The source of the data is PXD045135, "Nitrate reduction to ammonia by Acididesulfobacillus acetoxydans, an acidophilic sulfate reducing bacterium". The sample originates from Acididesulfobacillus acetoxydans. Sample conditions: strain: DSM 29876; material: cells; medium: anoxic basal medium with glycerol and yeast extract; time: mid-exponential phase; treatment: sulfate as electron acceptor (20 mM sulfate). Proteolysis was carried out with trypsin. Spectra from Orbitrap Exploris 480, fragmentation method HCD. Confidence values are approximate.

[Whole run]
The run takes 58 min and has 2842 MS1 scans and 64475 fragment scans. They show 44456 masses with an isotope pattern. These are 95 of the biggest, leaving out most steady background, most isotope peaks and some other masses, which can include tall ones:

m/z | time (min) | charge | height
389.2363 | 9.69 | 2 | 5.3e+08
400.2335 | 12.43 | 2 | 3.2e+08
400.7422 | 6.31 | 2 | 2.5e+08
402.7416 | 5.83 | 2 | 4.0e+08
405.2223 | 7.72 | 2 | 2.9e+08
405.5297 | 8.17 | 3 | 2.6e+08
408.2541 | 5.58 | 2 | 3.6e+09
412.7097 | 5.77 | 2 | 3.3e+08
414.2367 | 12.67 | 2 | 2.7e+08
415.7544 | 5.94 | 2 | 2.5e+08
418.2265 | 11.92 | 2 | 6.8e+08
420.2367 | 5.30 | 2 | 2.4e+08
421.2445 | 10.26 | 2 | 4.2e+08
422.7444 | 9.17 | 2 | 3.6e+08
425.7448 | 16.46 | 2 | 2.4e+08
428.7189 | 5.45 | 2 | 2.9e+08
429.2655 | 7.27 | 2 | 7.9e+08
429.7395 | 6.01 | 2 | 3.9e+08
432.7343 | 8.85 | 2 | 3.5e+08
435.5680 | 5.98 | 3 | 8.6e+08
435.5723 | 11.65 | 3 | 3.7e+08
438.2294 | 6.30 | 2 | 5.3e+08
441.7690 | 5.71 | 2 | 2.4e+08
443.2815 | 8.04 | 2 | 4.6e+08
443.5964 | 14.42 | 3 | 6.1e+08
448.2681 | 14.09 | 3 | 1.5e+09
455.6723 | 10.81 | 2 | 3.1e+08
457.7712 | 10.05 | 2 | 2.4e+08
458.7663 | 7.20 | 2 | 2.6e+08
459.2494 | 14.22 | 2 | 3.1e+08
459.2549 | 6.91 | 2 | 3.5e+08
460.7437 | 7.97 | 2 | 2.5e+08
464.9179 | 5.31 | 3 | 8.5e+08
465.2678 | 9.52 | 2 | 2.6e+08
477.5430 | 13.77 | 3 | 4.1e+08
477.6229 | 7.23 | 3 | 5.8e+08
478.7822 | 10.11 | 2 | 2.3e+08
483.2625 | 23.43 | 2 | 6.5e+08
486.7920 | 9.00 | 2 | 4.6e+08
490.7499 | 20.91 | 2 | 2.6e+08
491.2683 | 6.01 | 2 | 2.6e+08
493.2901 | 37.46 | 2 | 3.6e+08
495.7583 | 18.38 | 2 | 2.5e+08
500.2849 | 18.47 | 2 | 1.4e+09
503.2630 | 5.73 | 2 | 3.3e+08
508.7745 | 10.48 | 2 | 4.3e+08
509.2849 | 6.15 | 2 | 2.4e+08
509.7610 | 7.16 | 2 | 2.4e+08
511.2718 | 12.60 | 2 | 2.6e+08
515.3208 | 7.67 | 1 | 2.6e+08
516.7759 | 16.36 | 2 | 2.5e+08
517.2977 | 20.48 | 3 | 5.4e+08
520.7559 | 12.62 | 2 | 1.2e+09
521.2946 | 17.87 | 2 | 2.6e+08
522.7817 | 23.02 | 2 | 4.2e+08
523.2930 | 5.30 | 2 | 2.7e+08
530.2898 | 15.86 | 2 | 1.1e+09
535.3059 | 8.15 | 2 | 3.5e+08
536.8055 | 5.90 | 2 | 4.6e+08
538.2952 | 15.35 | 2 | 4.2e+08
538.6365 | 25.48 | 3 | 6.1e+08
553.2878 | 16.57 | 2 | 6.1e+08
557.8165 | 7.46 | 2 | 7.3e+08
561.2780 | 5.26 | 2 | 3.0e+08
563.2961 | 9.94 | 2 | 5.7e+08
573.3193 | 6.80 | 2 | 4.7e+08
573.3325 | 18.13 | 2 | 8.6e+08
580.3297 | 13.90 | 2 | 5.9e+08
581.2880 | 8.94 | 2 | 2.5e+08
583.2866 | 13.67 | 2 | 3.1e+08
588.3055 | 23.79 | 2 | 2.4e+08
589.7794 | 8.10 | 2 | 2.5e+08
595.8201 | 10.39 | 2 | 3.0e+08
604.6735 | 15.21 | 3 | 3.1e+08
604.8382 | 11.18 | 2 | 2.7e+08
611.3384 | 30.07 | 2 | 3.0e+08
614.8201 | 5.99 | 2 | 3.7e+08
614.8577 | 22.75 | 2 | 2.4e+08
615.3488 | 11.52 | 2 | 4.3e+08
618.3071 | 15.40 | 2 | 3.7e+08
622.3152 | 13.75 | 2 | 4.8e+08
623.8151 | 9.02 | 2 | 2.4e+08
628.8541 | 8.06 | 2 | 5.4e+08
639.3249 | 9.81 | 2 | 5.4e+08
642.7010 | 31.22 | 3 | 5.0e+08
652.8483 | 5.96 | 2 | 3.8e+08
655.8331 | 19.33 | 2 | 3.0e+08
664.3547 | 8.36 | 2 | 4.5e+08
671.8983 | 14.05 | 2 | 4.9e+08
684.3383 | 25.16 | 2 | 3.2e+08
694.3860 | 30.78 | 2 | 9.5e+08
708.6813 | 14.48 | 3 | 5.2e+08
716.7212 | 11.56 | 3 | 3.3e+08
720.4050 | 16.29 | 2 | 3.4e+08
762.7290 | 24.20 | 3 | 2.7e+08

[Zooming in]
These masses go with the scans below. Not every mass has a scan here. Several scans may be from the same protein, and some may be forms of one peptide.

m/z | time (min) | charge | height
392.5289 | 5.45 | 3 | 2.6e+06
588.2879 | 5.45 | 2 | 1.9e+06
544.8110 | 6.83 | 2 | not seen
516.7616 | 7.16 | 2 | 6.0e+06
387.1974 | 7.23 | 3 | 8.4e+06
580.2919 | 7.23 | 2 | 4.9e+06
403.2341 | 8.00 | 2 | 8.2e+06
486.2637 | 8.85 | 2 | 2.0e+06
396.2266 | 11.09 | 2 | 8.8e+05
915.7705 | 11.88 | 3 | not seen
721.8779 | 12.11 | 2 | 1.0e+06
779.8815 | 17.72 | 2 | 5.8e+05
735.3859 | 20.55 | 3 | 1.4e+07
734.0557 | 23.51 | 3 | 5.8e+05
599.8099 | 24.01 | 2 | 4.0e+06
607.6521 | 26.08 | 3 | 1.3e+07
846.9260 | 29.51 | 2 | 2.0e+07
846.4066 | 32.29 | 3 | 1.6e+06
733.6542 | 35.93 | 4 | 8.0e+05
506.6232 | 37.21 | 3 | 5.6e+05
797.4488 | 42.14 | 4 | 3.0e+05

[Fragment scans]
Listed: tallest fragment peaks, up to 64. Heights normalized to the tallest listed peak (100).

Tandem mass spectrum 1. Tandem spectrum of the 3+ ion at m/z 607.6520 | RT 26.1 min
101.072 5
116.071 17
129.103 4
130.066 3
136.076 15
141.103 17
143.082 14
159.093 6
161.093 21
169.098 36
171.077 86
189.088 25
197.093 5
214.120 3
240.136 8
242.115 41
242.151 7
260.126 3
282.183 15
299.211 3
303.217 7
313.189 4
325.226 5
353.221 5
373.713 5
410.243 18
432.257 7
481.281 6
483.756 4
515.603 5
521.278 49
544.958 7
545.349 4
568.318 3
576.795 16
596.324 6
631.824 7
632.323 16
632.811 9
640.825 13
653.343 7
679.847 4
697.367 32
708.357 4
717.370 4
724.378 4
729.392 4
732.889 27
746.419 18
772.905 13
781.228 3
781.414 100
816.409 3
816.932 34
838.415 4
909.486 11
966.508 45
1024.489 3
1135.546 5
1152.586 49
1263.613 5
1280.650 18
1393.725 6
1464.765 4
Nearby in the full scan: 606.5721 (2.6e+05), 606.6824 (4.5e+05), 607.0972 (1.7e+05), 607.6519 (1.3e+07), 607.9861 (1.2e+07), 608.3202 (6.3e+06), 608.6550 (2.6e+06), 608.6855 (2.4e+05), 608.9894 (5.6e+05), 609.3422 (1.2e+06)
Interpreted peaks: imm. Q = 101.07, y1-H2O = 129.10, imm. Y = 136.08, int. AP-CO = 141.10, imm. W = 159.09, a2 = 161.09, int. AP = 169.10, b2-H2O = 171.08, b2 = 189.09, int. APA = 240.14, b3-H2O = 242.12, int. LQ = 242.15, b3 = 260.13, int. PAL = 282.18, y2 = 303.22, int. ALQ = 313.19, int. APAL = 353.22, y6 2+ = 373.71, int. PALQ = 410.24, y3 = 432.26, y8 2+ = 483.76, y13 3+ = 521.28, y14 3+ = 544.96, y4 = 545.35, y9 2+ = 576.80, int. PALQW = 596.32, y10-H2O 2+ = 631.82, y10 2+ = 640.83, int. PALQWG = 653.34, y11 2+ = 697.37, y12-NH3 2+ = 724.38, y6-NH3 = 729.39, y12 2+ = 732.89, y6 = 746.42, y13-NH3 2+ = 772.91, y13 2+ = 781.41, y14 2+ = 816.93, b8-NH3 = 838.42, y7 = 909.49, y8 = 966.51, y9-NH3 = 1135.55, y9 = 1152.59, y10-NH3 = 1263.61, y10 = 1280.65, y11 = 1393.73, y12 = 1464.77
Possible sequences:
  STAPALQWGYNSLERK, 99%
From: Small ribosomal subunit protein uS12 (rpsL, A0A8S0XAM9)

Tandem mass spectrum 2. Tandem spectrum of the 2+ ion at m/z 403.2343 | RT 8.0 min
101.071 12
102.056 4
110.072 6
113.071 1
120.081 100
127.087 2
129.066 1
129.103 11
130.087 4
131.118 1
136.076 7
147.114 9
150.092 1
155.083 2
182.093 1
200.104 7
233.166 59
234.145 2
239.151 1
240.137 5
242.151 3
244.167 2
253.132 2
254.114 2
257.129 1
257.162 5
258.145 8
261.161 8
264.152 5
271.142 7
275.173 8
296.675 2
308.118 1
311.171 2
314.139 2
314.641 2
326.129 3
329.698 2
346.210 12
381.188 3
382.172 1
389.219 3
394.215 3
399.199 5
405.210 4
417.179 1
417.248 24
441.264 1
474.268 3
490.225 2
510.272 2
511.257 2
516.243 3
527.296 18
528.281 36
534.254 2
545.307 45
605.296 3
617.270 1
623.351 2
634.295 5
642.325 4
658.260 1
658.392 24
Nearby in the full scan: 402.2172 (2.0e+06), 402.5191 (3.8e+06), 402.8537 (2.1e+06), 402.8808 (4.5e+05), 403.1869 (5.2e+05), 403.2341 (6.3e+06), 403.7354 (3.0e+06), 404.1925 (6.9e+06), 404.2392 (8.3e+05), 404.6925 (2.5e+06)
Interpreted peaks: imm. Q = 101.07, imm. F = 120.08, y1-H2O = 129.10, y1-NH3 = 130.09, y1 = 147.11, int. QA = 200.10, a2 = 233.17, int. LQ = 242.15, y2-H2O = 257.16, y2-NH3 = 258.15, b2 = 261.16, int. QAA = 271.14, y2 = 275.17, y6 2+ = 329.70, y3 = 346.21, b3 = 389.22, int. QAAQ = 399.20, y4 = 417.25, y5-NH3 = 528.28, y5 = 545.31, b6-NH3 = 642.33, y6 = 658.39
Possible sequences:
  FLQAAQK, 99%
From: Uncharacterized protein (DEACI_0353, A0A8S0W4J8)
Further peaks fit a co-eluting peptide: GMHFQAEGNSK (3+), giving y2 = 234.15, b3 = 326.13, y4 = 405.21, y5 = 534.25, y6 = 605.30

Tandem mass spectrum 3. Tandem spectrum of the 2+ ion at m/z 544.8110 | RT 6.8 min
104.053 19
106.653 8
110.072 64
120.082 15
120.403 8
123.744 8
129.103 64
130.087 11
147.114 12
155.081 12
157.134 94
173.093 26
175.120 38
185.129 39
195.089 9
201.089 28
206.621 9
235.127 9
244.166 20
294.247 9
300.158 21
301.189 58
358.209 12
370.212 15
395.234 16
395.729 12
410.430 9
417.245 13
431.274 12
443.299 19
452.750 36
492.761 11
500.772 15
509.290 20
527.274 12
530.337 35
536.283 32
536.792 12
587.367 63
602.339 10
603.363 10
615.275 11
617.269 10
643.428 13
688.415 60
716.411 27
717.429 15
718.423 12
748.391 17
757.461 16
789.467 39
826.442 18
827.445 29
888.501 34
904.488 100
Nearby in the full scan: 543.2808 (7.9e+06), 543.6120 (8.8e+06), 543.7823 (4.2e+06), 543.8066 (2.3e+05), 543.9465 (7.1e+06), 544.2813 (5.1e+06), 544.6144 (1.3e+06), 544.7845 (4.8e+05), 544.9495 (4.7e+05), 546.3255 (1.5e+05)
Interpreted peaks: a2 = 157.13, y1 = 175.12, b2 = 185.13, b3 = 300.16, y7 2+ = 395.23, y3 = 431.27, y8 2+ = 452.75, y9-NH3 2+ = 500.77, y9 2+ = 509.29, y4 = 530.34, y5 = 587.37, y6 = 688.42, y7 = 789.47, y8 = 904.49
Possible sequences:
  ALDTTGVQKR, 99%
From: Small ribosomal subunit protein uS12 (rpsL, A0A8S0XAM9)

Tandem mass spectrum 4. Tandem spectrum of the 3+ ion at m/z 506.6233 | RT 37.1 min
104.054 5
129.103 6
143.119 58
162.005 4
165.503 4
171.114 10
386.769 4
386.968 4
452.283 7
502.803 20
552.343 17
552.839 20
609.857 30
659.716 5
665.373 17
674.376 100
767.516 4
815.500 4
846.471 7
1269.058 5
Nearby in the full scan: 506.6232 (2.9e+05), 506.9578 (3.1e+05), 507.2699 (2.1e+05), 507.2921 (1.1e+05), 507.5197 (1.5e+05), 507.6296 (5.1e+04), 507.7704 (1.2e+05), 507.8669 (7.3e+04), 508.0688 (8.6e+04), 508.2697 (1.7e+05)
Interpreted peaks: a2 = 143.12, b2 = 171.11, y7 2+ = 452.28, y8 2+ = 502.80, y9 2+ = 552.34, y10 2+ = 609.86, y11-H2O 2+ = 665.37, y11 2+ = 674.38, y6-NH3 = 815.50
Possible sequences:
  GIEDVTAFLLRQR, 90%
From: Uncharacterized protein (DEACI_0353, A0A8S0W4J8)

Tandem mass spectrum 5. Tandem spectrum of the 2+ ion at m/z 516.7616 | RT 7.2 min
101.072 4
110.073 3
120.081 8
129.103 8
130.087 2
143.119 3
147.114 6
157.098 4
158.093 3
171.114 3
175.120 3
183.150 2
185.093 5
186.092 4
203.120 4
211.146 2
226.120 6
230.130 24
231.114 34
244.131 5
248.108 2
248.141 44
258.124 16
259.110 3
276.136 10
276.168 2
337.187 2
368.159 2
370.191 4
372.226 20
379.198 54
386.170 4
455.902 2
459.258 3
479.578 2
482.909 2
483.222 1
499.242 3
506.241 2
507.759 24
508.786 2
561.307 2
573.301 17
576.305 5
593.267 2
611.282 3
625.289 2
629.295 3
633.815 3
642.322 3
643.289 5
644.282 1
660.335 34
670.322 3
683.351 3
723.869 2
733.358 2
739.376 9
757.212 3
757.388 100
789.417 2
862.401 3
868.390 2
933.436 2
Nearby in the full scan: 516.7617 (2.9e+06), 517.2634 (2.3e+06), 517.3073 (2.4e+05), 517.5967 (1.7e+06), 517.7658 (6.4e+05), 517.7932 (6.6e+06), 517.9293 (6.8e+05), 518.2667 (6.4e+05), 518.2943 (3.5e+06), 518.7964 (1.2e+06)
Interpreted peaks: a1 = 101.07, imm. F = 120.08, y1-H2O = 129.10, y1-NH3 = 130.09, y1 = 147.11, int. PS-CO = 157.10, int. PS = 185.09, int. PQ = 226.12, a2 = 248.14, b2-H2O = 258.12, b2-NH3 = 259.11, b2 = 276.14, y8-H2O 2+ = 370.19, y3 = 372.23, y8 2+ = 379.20, int. PSGGS = 386.17, y4 = 459.26, int. PSGGSP = 483.22, p-H2O 2+ = 507.76, y6 = 573.30, y7-H2O = 642.32, b7-H2O = 643.29, y7 = 660.34, y8-H2O = 739.38, y8 = 757.39
Possible sequences:
  QFPSGGSPQK, 99%
From: Small ribosomal subunit protein uS12 (rpsL, A0A8S0XAM9)

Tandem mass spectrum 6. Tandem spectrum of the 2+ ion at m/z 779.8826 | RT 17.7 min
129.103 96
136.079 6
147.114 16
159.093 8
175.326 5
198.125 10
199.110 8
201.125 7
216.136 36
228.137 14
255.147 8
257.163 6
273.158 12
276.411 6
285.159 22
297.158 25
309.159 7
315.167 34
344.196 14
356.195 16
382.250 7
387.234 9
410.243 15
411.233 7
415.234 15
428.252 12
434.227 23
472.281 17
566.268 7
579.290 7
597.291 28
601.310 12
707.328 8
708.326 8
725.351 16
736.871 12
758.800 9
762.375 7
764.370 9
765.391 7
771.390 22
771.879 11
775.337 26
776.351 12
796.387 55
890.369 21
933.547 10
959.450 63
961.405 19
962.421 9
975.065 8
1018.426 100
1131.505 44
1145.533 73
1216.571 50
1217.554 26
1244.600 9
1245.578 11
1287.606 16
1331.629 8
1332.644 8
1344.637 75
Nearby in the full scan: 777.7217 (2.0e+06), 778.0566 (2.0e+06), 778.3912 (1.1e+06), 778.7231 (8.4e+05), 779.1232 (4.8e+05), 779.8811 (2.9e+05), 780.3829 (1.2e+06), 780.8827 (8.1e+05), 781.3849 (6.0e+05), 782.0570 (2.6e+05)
Interpreted peaks: b2 = 228.14, b3-H2O = 297.16, b3 = 315.17, b4-H2O = 410.24, b4-NH3 = 411.23, b4 = 428.25, y12 2+ = 566.27, y8 = 775.34, y9 = 890.37, y10 = 961.41, y11 = 1018.43, y12 = 1131.51, y13 = 1244.60, y14 = 1331.63, y14 M+1 = 1332.64
Possible sequences:
  LNSLLGADGNEEGGRG, 90%
From: HotDog domain protein (DEACI_2640, A0A8S0WZJ6)

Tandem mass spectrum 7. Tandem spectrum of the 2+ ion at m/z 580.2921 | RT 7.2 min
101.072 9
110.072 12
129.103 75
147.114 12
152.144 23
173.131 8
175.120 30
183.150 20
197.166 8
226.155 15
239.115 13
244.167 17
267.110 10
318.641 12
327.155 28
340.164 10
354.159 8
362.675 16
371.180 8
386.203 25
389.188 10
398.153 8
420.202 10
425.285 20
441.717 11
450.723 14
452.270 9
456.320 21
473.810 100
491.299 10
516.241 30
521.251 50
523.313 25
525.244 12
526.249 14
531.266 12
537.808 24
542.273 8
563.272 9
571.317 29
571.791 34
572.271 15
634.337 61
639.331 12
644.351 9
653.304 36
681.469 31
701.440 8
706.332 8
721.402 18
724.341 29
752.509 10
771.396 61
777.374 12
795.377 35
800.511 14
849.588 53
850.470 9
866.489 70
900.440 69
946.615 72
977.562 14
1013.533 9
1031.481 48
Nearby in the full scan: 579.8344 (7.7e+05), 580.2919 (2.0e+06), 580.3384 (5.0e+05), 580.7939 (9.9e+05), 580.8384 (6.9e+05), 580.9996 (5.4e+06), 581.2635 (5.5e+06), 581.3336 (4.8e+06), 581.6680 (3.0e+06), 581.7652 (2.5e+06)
Interpreted peaks: imm. H = 110.07, y1 = 175.12, b3-H2O = 371.18, y6 2+ = 386.20, b3 = 389.19, int. MEH = 398.15, y3 = 420.20, y7-H2O 2+ = 441.72, y7 2+ = 450.72, y8 2+ = 516.24, y4 = 521.25, b4 = 526.25, y5 = 634.34, b5 = 639.33, y6 = 771.40, y7 = 900.44, y8 = 1031.48
Possible sequences:
  KMEHLTMNR, 99%
From: Uncharacterized protein (DEACI_0353, A0A8S0W4J8)
Further peaks fit a co-eluting peptide: THTANQAAPPAPKPIVK (3+), giving y1 = 147.11, b2 = 239.12, b3 = 340.16, y4 = 456.32, b5 = 525.24, b6 = 653.30, y6 = 681.47, b7 = 724.34, y7 = 752.51, b8 = 795.38, y9 = 946.62

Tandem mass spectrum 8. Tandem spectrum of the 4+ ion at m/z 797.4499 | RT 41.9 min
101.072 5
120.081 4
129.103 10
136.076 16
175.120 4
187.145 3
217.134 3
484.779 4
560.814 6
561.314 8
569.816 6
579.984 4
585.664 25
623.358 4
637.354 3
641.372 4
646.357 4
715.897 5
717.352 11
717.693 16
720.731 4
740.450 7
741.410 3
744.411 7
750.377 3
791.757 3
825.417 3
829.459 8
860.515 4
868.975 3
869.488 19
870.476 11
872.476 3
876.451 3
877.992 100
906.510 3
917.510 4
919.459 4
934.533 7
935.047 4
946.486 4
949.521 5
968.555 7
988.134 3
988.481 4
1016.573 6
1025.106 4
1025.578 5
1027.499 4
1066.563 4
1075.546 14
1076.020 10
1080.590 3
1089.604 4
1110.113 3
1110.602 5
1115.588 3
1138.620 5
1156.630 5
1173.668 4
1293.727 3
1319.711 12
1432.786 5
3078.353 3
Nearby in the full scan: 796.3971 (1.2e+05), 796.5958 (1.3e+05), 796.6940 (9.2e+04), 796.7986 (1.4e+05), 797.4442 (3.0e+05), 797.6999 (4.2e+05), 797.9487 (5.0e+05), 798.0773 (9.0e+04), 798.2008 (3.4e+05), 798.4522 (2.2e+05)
Interpreted peaks: imm. Q = 101.07, b2-NH3 2+ = 120.08, imm. Y = 136.08, y1 = 175.12, b9 2+ = 484.78, b11-H2O 2+ = 569.82, y16 3+ = 585.66, y17 3+ = 623.36, b6 = 641.37, y12 2+ = 715.90, b7 = 740.45, y13 2+ = 744.41, y15 2+ = 829.46, y16-H2O 2+ = 868.98, b8 = 869.49, b17-NH3 2+ = 870.48, y16 2+ = 877.99, y17 2+ = 934.53, b9 = 968.56, y20 2+ = 1110.11, b11-H2O = 1138.62, b11 = 1156.63, y11 = 1293.73, b12 = 1319.71, b13 = 1432.79
Possible sequences:
  VRLTNGVEVTSYIPGIGHNLQEHSVVLVR, 90%
From: Small ribosomal subunit protein uS12 (rpsL, A0A8S0XAM9)

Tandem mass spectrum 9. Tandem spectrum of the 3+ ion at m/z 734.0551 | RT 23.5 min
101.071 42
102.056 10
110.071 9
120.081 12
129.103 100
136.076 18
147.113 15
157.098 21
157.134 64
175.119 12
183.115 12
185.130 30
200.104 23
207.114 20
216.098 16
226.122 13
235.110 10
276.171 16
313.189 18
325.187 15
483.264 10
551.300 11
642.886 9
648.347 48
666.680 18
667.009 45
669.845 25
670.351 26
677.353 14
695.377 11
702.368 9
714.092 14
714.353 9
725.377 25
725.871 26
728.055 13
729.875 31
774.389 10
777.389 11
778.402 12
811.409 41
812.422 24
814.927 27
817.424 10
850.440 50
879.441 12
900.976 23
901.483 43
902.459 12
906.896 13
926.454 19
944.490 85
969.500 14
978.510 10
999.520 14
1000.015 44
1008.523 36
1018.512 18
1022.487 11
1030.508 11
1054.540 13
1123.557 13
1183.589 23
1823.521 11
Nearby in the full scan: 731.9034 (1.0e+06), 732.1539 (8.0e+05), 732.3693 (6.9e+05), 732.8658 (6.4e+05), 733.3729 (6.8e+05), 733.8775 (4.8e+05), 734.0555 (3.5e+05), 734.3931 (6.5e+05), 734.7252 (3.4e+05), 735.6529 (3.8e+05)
Interpreted peaks: imm. Q = 101.07, imm. E = 102.06, imm. F = 120.08, imm. Y = 136.08, a2 = 157.13, y1 = 175.12, b2 = 185.13, int. QS = 216.10, y2 = 276.17, b3 = 313.19, b5-H2O = 483.26, y5 = 551.30, y6 = 648.35, b13 2+ = 695.38, b8-NH3 = 725.38, p-H2O 3+ = 728.06, y12 2+ = 729.88, y7 = 811.41, y14 2+ = 814.93, y15 2+ = 850.44, y16 2+ = 900.98, y16 2+ M+1 = 901.48, y8 = 926.45, y17 2+ = 944.49, y18-H2O 2+ = 999.52, y18-NH3 2+ = 1000.02, y18 2+ = 1008.52, y9 = 1054.54, y10 = 1183.59
Possible sequences:
  ALQSTAGIFKEKDYPGFATR, 99%
From: Uncharacterized protein (DEACI_1442, A0A8S0WYI1)

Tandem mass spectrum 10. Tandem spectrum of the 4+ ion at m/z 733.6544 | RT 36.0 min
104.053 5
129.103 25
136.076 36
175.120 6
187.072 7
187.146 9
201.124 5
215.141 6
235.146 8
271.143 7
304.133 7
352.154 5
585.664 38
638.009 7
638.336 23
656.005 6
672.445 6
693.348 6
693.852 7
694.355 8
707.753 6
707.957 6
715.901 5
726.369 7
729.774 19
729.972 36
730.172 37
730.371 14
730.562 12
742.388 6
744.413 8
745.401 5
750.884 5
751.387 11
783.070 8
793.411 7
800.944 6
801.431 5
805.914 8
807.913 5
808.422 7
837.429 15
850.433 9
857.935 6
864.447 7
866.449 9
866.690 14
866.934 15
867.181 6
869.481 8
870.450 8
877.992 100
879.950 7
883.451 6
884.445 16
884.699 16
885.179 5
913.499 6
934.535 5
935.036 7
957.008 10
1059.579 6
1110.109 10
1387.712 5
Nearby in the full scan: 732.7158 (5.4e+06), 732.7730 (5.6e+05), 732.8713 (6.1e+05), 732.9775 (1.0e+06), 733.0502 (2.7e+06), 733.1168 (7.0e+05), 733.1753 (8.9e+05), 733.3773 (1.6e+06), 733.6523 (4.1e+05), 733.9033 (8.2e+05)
Against scan 8, this peptide measures about 255.18 Da lighter. Shared peaks include scan 8's y1, y12 2+, y13 2+, y16 2+, y16 3+, y17 2+ and y20 2+.
Interpreted peaks: imm. Y = 136.08, y1 = 175.12, a2 = 187.15, b2 = 215.14, int. NGV = 271.14, int. TSY = 352.15, y16 3+ = 585.66, y6 = 672.45, y12 2+ = 715.90, y13 2+ = 744.41, b22 3+ = 783.07, y16-NH3 2+ = 869.48, y16 2+ = 877.99, b9-H2O = 883.45, b9-NH3 = 884.45, y17 2+ = 934.54, y17 2+ M+1 = 935.04, y19 2+ = 1059.58, y20 2+ = 1110.11
Possible sequences:
  LTNGVEVTSYIPGIGHNLQEHSVVLVR, 90%
From: Small ribosomal subunit protein uS12 (rpsL, A0A8S0XAM9)

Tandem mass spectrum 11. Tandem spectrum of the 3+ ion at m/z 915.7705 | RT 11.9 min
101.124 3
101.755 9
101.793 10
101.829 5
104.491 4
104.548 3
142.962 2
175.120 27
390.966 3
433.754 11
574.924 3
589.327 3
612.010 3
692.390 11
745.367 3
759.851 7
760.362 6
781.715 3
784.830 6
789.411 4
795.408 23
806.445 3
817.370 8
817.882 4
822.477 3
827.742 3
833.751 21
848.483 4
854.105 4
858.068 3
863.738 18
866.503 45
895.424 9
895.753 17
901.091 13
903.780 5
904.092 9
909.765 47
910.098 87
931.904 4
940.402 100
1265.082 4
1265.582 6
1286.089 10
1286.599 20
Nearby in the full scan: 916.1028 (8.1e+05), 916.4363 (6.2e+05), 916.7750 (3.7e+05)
Interpreted peaks: y1 = 175.12, y7 2+ = 433.75, y10 2+ = 589.33, int. PSHLTR = 692.39, b14 2+ = 784.83, y21 3+ = 795.41, y22 3+ = 833.75, y7-H2O = 848.48, y7 = 866.50, p-H2O 3+ = 909.77, p-NH3 3+ = 910.10, b17 2+ = 940.40, b23 2+ = 1286.09, b23 2+ M+1 = 1286.60
Possible sequences:
  MDDGSNYEGRGTERPVDPSHLTRR, 60%
  none of these, 40%
From: G5 domain protein (DEACI_0788, A0A8S0VYA3), if the peptide is right

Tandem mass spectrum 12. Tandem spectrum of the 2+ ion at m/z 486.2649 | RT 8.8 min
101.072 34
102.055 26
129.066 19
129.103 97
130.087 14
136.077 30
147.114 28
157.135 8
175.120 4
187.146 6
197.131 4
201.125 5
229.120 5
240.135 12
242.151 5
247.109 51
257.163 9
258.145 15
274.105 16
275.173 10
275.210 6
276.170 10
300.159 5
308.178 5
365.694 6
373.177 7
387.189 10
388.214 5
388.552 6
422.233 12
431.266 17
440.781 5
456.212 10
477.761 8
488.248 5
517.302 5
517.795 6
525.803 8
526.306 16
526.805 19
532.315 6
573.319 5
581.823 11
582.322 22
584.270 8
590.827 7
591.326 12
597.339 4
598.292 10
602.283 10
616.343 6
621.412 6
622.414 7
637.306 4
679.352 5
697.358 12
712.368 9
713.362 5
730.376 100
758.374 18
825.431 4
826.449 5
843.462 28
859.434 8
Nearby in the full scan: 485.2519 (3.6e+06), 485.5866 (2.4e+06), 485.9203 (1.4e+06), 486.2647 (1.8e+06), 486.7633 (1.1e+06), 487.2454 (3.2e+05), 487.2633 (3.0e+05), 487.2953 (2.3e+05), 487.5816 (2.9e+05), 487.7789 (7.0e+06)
Interpreted peaks: a2 = 101.07, b2 = 129.07, y1-H2O = 129.10, y1-NH3 = 130.09, y1 = 147.11, b3 = 242.15, y2-H2O = 257.16, y2-NH3 = 258.15, y2 = 275.17, int. ALD = 300.16, y6 2+ = 308.18, y7 2+ = 365.69, y8 2+ = 422.23, y4 = 431.27, y5 = 532.32, y6-H2O = 597.34, b7 = 598.29, b8-H2O = 679.35, b8 = 697.36, y7-H2O = 712.37, y7 = 730.38, y8 = 843.46
Possible sequences:
  GALDT(-18.01)TGVQK, 75%
  GALDTT(-18.01)GVQK, 10%
  GALD(-18.01)TTGVQK, 5%
Same sequence; the site is what is uncertain.
From: Small ribosomal subunit protein uS12 (rpsL, A0A8S0XAM9)

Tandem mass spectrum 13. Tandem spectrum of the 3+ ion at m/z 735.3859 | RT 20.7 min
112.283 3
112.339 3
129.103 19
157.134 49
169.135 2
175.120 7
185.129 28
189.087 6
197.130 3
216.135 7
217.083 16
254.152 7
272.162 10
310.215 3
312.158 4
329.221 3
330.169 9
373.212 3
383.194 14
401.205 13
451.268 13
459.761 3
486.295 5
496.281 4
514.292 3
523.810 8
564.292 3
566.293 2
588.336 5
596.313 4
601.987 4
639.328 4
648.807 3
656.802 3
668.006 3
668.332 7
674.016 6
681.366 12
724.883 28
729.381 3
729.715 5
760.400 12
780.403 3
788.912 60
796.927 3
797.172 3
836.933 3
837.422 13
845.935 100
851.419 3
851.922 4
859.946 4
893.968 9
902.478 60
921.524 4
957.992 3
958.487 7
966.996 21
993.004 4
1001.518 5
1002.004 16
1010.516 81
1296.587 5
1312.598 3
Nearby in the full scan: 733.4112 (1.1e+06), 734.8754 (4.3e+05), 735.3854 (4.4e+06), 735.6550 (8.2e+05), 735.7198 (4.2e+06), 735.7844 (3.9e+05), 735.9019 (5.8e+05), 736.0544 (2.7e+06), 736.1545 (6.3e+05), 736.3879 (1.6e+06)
Interpreted peaks: a2 = 157.13, int. PV-CO = 169.14, y1 = 175.12, b2 = 185.13, int. SE-CO = 189.09, int. PV = 197.13, int. SE = 217.08, b3-H2O = 254.15, b3 = 272.16, int. LSE-H2O = 312.16, int. LSE = 330.17, a4 = 373.21, b4-H2O = 383.19, b4 = 401.21, y3 = 451.27, y7 2+ = 459.76, a5 = 486.30, b5-H2O = 496.28, b5 = 514.29, y8 2+ = 523.81, y4 = 566.29, y9 2+ = 588.34, b7-NH3 = 668.33, y18 3+ = 674.02, y11 2+ = 681.37, y12 2+ = 724.88, p-H2O 3+ = 729.38, p-NH3 3+ = 729.72, y13 2+ = 760.40, y14-NH3 2+ = 780.40, y14 2+ = 788.91, y15-H2O 2+ = 836.93, y15-NH3 2+ = 837.42, y15 2+ = 845.94, y16-NH3 2+ = 893.97, y16 2+ = 902.48, y17-H2O 2+ = 957.99, y17-NH3 2+ = 958.49, y17 2+ = 967.00, y18-H2O 2+ = 1001.52, y18-NH3 2+ = 1002.00, y18 2+ = 1010.52
Possible sequences:
  ALSELNGASGEEKPVRDYLR, 99%
From: Peptidase M42, domain 2 (DEACI_2552, A0A8S0WGH0)

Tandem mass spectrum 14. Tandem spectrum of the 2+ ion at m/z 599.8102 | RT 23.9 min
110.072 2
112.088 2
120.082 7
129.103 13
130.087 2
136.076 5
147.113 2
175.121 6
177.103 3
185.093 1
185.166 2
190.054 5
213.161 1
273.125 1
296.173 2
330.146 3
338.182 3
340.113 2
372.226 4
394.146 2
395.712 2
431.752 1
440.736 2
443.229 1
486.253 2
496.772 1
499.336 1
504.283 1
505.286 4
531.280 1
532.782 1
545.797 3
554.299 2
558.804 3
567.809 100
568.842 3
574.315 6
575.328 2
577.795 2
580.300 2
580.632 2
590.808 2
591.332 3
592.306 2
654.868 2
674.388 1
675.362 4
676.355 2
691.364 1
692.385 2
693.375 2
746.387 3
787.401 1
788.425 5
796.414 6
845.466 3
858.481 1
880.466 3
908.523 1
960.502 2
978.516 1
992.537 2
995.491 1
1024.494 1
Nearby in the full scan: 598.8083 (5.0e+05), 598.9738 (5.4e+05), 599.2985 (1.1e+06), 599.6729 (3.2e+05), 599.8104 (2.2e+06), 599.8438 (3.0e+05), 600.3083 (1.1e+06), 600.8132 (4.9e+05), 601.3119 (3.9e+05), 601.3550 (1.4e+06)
Interpreted peaks: imm. R-NH3 = 112.09, imm. F = 120.08, imm. Y = 136.08, y1 = 175.12, b1 = 190.05, b2-CH4SO = 273.13, y4 2+ = 296.17, b3-CH4SO = 330.15, y5-NH3 2+ = 338.18, b3 = 394.15, y7 2+ = 431.75, b4-CH4SO = 443.23, y8-NH3 2+ = 496.77, y8 2+ = 505.29, p-CH4SO 2+ = 567.81, y4-NH3 = 574.32, p-H2O 2+ = 590.81, y4 = 591.33, y5-H2O = 674.39, y5-NH3 = 675.36, y5 = 692.39, y7-NH3 = 845.47, b8-CH4SO = 960.50, y8-NH3 = 992.54, b8 = 1024.49
Possible sequences:
  (+42.01)-M(+15.99)FGLTPYRR, 99%
From: Heat shock hsp20 proteins family profile (DEACI_2834, A0A8S0WZT9)

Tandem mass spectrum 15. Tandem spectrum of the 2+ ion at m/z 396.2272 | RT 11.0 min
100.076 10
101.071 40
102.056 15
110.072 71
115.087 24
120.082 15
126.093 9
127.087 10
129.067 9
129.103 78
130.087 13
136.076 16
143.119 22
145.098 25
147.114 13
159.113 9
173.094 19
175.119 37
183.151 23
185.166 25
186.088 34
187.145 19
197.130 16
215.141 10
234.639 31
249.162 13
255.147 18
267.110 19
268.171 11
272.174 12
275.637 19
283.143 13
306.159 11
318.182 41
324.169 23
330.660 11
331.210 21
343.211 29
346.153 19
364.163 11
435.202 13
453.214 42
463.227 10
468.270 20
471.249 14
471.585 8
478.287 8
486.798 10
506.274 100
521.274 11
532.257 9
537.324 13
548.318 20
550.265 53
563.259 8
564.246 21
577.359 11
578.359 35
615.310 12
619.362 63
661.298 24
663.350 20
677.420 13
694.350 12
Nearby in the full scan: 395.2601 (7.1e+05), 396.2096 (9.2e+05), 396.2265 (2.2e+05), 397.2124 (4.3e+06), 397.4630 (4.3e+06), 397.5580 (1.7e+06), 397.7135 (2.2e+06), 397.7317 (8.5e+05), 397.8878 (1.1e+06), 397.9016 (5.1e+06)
Interpreted peaks: imm. Y = 136.08, a2 = 145.10, b2 = 173.09, y1 = 175.12, y2-NH3 = 255.15, b3-H2O = 268.17, y2 = 272.17, y3 = 343.21, y4 = 506.27, y5 = 619.36
Possible sequences:
  ATLYAPR, 98%
From: Peptidase M42, domain 2 (DEACI_2552, A0A8S0WGH0)

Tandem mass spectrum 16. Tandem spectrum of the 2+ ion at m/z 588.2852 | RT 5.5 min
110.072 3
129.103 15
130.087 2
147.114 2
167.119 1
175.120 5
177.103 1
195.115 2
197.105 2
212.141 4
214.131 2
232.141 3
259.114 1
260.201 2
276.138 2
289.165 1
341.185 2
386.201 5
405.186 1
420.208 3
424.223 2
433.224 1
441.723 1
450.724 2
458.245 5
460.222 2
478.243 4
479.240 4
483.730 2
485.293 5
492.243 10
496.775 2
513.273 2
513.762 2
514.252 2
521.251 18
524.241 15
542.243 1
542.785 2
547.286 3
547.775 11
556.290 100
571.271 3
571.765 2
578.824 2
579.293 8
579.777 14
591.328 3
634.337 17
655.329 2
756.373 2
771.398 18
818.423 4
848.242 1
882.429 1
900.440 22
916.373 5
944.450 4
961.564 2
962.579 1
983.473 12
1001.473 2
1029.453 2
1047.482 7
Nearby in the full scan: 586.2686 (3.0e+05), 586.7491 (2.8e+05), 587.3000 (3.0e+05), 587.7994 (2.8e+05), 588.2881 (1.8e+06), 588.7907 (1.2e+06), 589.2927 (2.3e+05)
Compared with scan 7, the neutral mass is about 15.99 Da heavier. Recurring here: scan 7's y1, y3, y4, y5, y6, y6 2+, y7 and y7 2+. Shifted by that mass, divided by the ion's charge: scan 7's b4 to 542.24, b5 to 655.33, y8 to 1047.48, y8 2+ to 524.24.
Interpreted peaks: imm. H = 110.07, y1 = 175.12, b2-CH4SO = 212.14, b2-NH3 = 259.11, b2 = 276.14, y2 = 289.17, b3-CH4SO = 341.19, y6 2+ = 386.20, b3 = 405.19, y3 = 420.21, y7-H2O 2+ = 441.72, y7 2+ = 450.72, int. LTMN = 460.22, b4-CH4SO = 478.24, y8-CH4SO 2+ = 492.24, y4 = 521.25, y8 2+ = 524.24, b4 = 542.24, p-CH4SO 2+ = 556.29, p-H2O 2+ = 579.29, p-NH3 2+ = 579.78, b5-CH4SO = 591.33, y5 = 634.34, b5 = 655.33, b6 = 756.37, y6 = 771.40, y7-H2O = 882.43, y7 = 900.44, y8-CH4SO = 983.47, b8 = 1001.47, y8-H2O = 1029.45, y8 = 1047.48
Possible sequences:
  KM(+15.99)EHLTMNR, 90%
From: Uncharacterized protein (DEACI_0353, A0A8S0W4J8)

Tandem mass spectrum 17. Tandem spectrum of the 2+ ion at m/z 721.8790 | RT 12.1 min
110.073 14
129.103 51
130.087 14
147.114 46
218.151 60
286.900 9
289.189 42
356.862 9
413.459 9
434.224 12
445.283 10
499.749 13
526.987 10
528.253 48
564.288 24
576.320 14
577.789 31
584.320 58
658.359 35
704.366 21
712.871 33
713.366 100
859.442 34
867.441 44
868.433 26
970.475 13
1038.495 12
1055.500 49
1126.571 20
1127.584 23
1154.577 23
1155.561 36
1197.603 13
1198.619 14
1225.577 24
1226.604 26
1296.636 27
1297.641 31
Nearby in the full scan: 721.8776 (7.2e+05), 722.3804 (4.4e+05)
Interpreted peaks: y1-H2O = 129.10, y1-NH3 = 130.09, y1 = 147.11, y2 = 218.15, y3 = 289.19, b8 2+ = 434.22, y5 = 445.28, b9 2+ = 499.75, b10 2+ = 528.25, y6 = 576.32, b11 2+ = 577.79, b5 = 584.32, p-H2O 2+ = 712.87, p-NH3 2+ = 713.37, y9 = 859.44, b8 = 867.44, y10-H2O = 970.48, b10 = 1055.50, a11 = 1126.57, b11 = 1154.58, b13 = 1296.64, b13 M+1 = 1297.64
Possible sequences:
  QRGIEPGEMGVAAK, 99%
From: Uncharacterized protein (DEACI_0353, A0A8S0W4J8)

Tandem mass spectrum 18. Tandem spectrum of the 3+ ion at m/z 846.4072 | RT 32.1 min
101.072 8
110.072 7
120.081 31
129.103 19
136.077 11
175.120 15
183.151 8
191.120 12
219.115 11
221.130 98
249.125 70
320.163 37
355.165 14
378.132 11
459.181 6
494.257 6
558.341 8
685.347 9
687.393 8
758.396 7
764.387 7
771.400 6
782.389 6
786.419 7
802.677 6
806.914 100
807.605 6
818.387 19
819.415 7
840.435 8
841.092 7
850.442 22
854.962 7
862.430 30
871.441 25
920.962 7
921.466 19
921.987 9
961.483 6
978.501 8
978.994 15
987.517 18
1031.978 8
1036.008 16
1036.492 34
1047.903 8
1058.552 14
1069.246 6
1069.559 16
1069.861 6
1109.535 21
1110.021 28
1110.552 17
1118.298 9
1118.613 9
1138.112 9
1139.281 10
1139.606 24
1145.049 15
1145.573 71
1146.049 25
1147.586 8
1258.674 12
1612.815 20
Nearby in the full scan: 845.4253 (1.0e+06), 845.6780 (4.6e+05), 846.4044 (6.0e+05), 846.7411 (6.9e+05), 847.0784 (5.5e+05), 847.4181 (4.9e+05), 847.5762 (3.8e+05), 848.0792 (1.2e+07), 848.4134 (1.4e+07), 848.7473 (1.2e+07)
Interpreted peaks: imm. Q = 101.07, imm. H = 110.07, imm. F = 120.08, imm. Y = 136.08, y1 = 175.12, int. FA-CO = 191.12, int. FA = 219.12, a2 = 221.13, b2 = 249.13, b3 = 320.16, int. PEQ = 355.17, int. FDD = 378.13, y8 2+ = 494.26, y5 = 558.34, y12-NH3 2+ = 685.35, y6 = 687.39, y13 2+ = 758.40, y14 2+ = 806.91, y7 = 850.44, y15-H2O 2+ = 862.43, y15 2+ = 871.44, y16 2+ = 920.96, y17 2+ = 978.50, y17 2+ M+1 = 978.99, y8 = 987.52, y18 2+ = 1036.01, y9 = 1058.55, y19 2+ = 1109.54, y20 2+ = 1145.05, y10 = 1145.57, y11 = 1258.67, y14 = 1612.82
Possible sequences:
  TFAFDDVEPEQISAHYENGVLR, 99%
From: Heat shock hsp20 proteins family profile (DEACI_2834, A0A8S0WZT9)

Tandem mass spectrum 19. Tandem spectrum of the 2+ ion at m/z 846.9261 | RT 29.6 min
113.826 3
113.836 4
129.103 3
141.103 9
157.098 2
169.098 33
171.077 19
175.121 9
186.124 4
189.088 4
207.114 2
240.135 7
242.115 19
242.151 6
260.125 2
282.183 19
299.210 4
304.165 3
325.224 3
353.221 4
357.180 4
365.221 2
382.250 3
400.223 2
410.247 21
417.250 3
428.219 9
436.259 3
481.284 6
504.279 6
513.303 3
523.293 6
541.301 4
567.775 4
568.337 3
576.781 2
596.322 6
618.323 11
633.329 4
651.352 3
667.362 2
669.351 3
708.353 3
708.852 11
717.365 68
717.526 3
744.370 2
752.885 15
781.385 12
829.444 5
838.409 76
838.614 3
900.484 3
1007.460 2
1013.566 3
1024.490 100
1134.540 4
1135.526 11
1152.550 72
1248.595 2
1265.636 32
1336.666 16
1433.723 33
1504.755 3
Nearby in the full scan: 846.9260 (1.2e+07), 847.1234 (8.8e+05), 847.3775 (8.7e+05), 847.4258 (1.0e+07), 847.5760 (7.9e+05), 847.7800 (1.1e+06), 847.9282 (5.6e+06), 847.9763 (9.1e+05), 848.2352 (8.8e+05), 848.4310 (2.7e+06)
Against scan 1, this peptide measures about 128.10 Da lighter. Recurring here: scan 1's b2 and b3. Shifted by that mass: that scan's y2 to 175.12 (y1 here), y3 to 304.17 (y2 here), y4 to 417.25 (y3 here), y6 to 618.32 (y5 here), y7 to 781.39 (y6 here).
Interpreted peaks: int. AP-CO = 141.10, int. AP = 169.10, b2-H2O = 171.08, y1 = 175.12, b2 = 189.09, int. APA = 240.14, b3-H2O = 242.12, int. LQ = 242.15, b3 = 260.13, int. PAL = 282.18, y2 = 304.17, int. APAL = 353.22, b4 = 357.18, y3-NH3 = 400.22, y3 = 417.25, b5 = 428.22, y4 = 504.28, a6 = 513.30, b6-H2O = 523.29, b6 = 541.30, y9-H2O 2+ = 567.78, y9 2+ = 576.78, int. PALQW = 596.32, y5 = 618.32, y10 2+ = 633.33, b7-H2O = 651.35, b7 = 669.35, y12-H2O 2+ = 708.35, y12-NH3 2+ = 708.85, y12 2+ = 717.37, y13-NH3 2+ = 744.37, y13 2+ = 752.89, y6 = 781.39, y7 = 838.41, y8-NH3 = 1007.46, y8 = 1024.49, y9-H2O = 1134.54, y9-NH3 = 1135.53, y9 = 1152.55, y10-NH3 = 1248.60, y10 = 1265.64, y11 = 1336.67, y12 = 1433.72, y13 = 1504.76
Possible sequences:
  STAPALQWGYNSLER, 99%
From: Small ribosomal subunit protein uS12 (rpsL, A0A8S0XAM9)

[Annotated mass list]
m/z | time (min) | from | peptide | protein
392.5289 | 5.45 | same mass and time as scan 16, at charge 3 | KM(+15.99)EHLTMNR | Uncharacterized protein (A0A8S0W4J8)
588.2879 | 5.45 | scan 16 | KM(+15.99)EHLTMNR | Uncharacterized protein (A0A8S0W4J8)
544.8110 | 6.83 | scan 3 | ALDTTGVQKR | rpsL
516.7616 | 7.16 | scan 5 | QFPSGGSPQK | rpsL
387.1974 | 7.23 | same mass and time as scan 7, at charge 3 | KMEHLTMNR | Uncharacterized protein (A0A8S0W4J8)
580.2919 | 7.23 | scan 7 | KMEHLTMNR | Uncharacterized protein (A0A8S0W4J8)
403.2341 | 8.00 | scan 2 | FLQAAQK | Uncharacterized protein (A0A8S0W4J8)
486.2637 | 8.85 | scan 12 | GALDT(-18.01)TGVQK (site uncertain) | rpsL
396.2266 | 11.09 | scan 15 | ATLYAPR | Peptidase M42, domain 2 (A0A8S0WGH0)
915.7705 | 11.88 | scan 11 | MDDGSNYEGRGTERPVDPSHLTRR (uncertain) | G5 domain protein (A0A8S0VYA3), if the peptide is right
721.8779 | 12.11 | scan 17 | QRGIEPGEMGVAAK | Uncharacterized protein (A0A8S0W4J8)
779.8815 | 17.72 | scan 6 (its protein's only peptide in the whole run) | LNSLLGADGNEEGGRG | HotDog domain protein (A0A8S0WZJ6) (rests on one peptide)
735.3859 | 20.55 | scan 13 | ALSELNGASGEEKPVRDYLR | Peptidase M42, domain 2 (A0A8S0WGH0)
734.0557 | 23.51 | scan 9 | ALQSTAGIFKEKDYPGFATR | Uncharacterized protein (A0A8S0WYI1)
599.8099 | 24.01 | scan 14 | (+42.01)-M(+15.99)FGLTPYRR | Heat shock hsp20 proteins family profile (A0A8S0WZT9)
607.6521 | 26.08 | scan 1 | STAPALQWGYNSLERK | rpsL
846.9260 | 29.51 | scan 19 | STAPALQWGYNSLER | rpsL
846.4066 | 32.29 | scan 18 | TFAFDDVEPEQISAHYENGVLR | Heat shock hsp20 proteins family profile (A0A8S0WZT9)
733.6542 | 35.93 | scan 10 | LTNGVEVTSYIPGIGHNLQEHSVVLVR | rpsL
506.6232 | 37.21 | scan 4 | GIEDVTAFLLRQR | Uncharacterized protein (A0A8S0W4J8)
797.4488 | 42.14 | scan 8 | VRLTNGVEVTSYIPGIGHNLQEHSVVLVR | rpsL

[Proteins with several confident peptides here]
- Scans 1, 3, 5, 8, 10, 12 and 19: 7 peptides of Small ribosomal subunit protein uS12 (rpsL, A0A8S0XAM9). These scans cover residues 19-44, 69-97 and 114-124 of its 139 residues.
- Scans 2, 4, 7, 16 and 17: 4 peptides of Uncharacterized protein (DEACI_0353, A0A8S0W4J8). These scans cover residues 130-138 and 163-194 of its 250 residues.
- Scans 13 and 15: 2 peptides of Peptidase M42, domain 2 (DEACI_2552, A0A8S0WGH0). These scans cover residues 5-24 and 252-258 of its 338 residues.
- Scans 14 and 18: 2 peptides of Heat shock hsp20 proteins family profile (DEACI_2834, A0A8S0WZT9). These scans cover residues 1-9 and 108-129 of its 147 residues.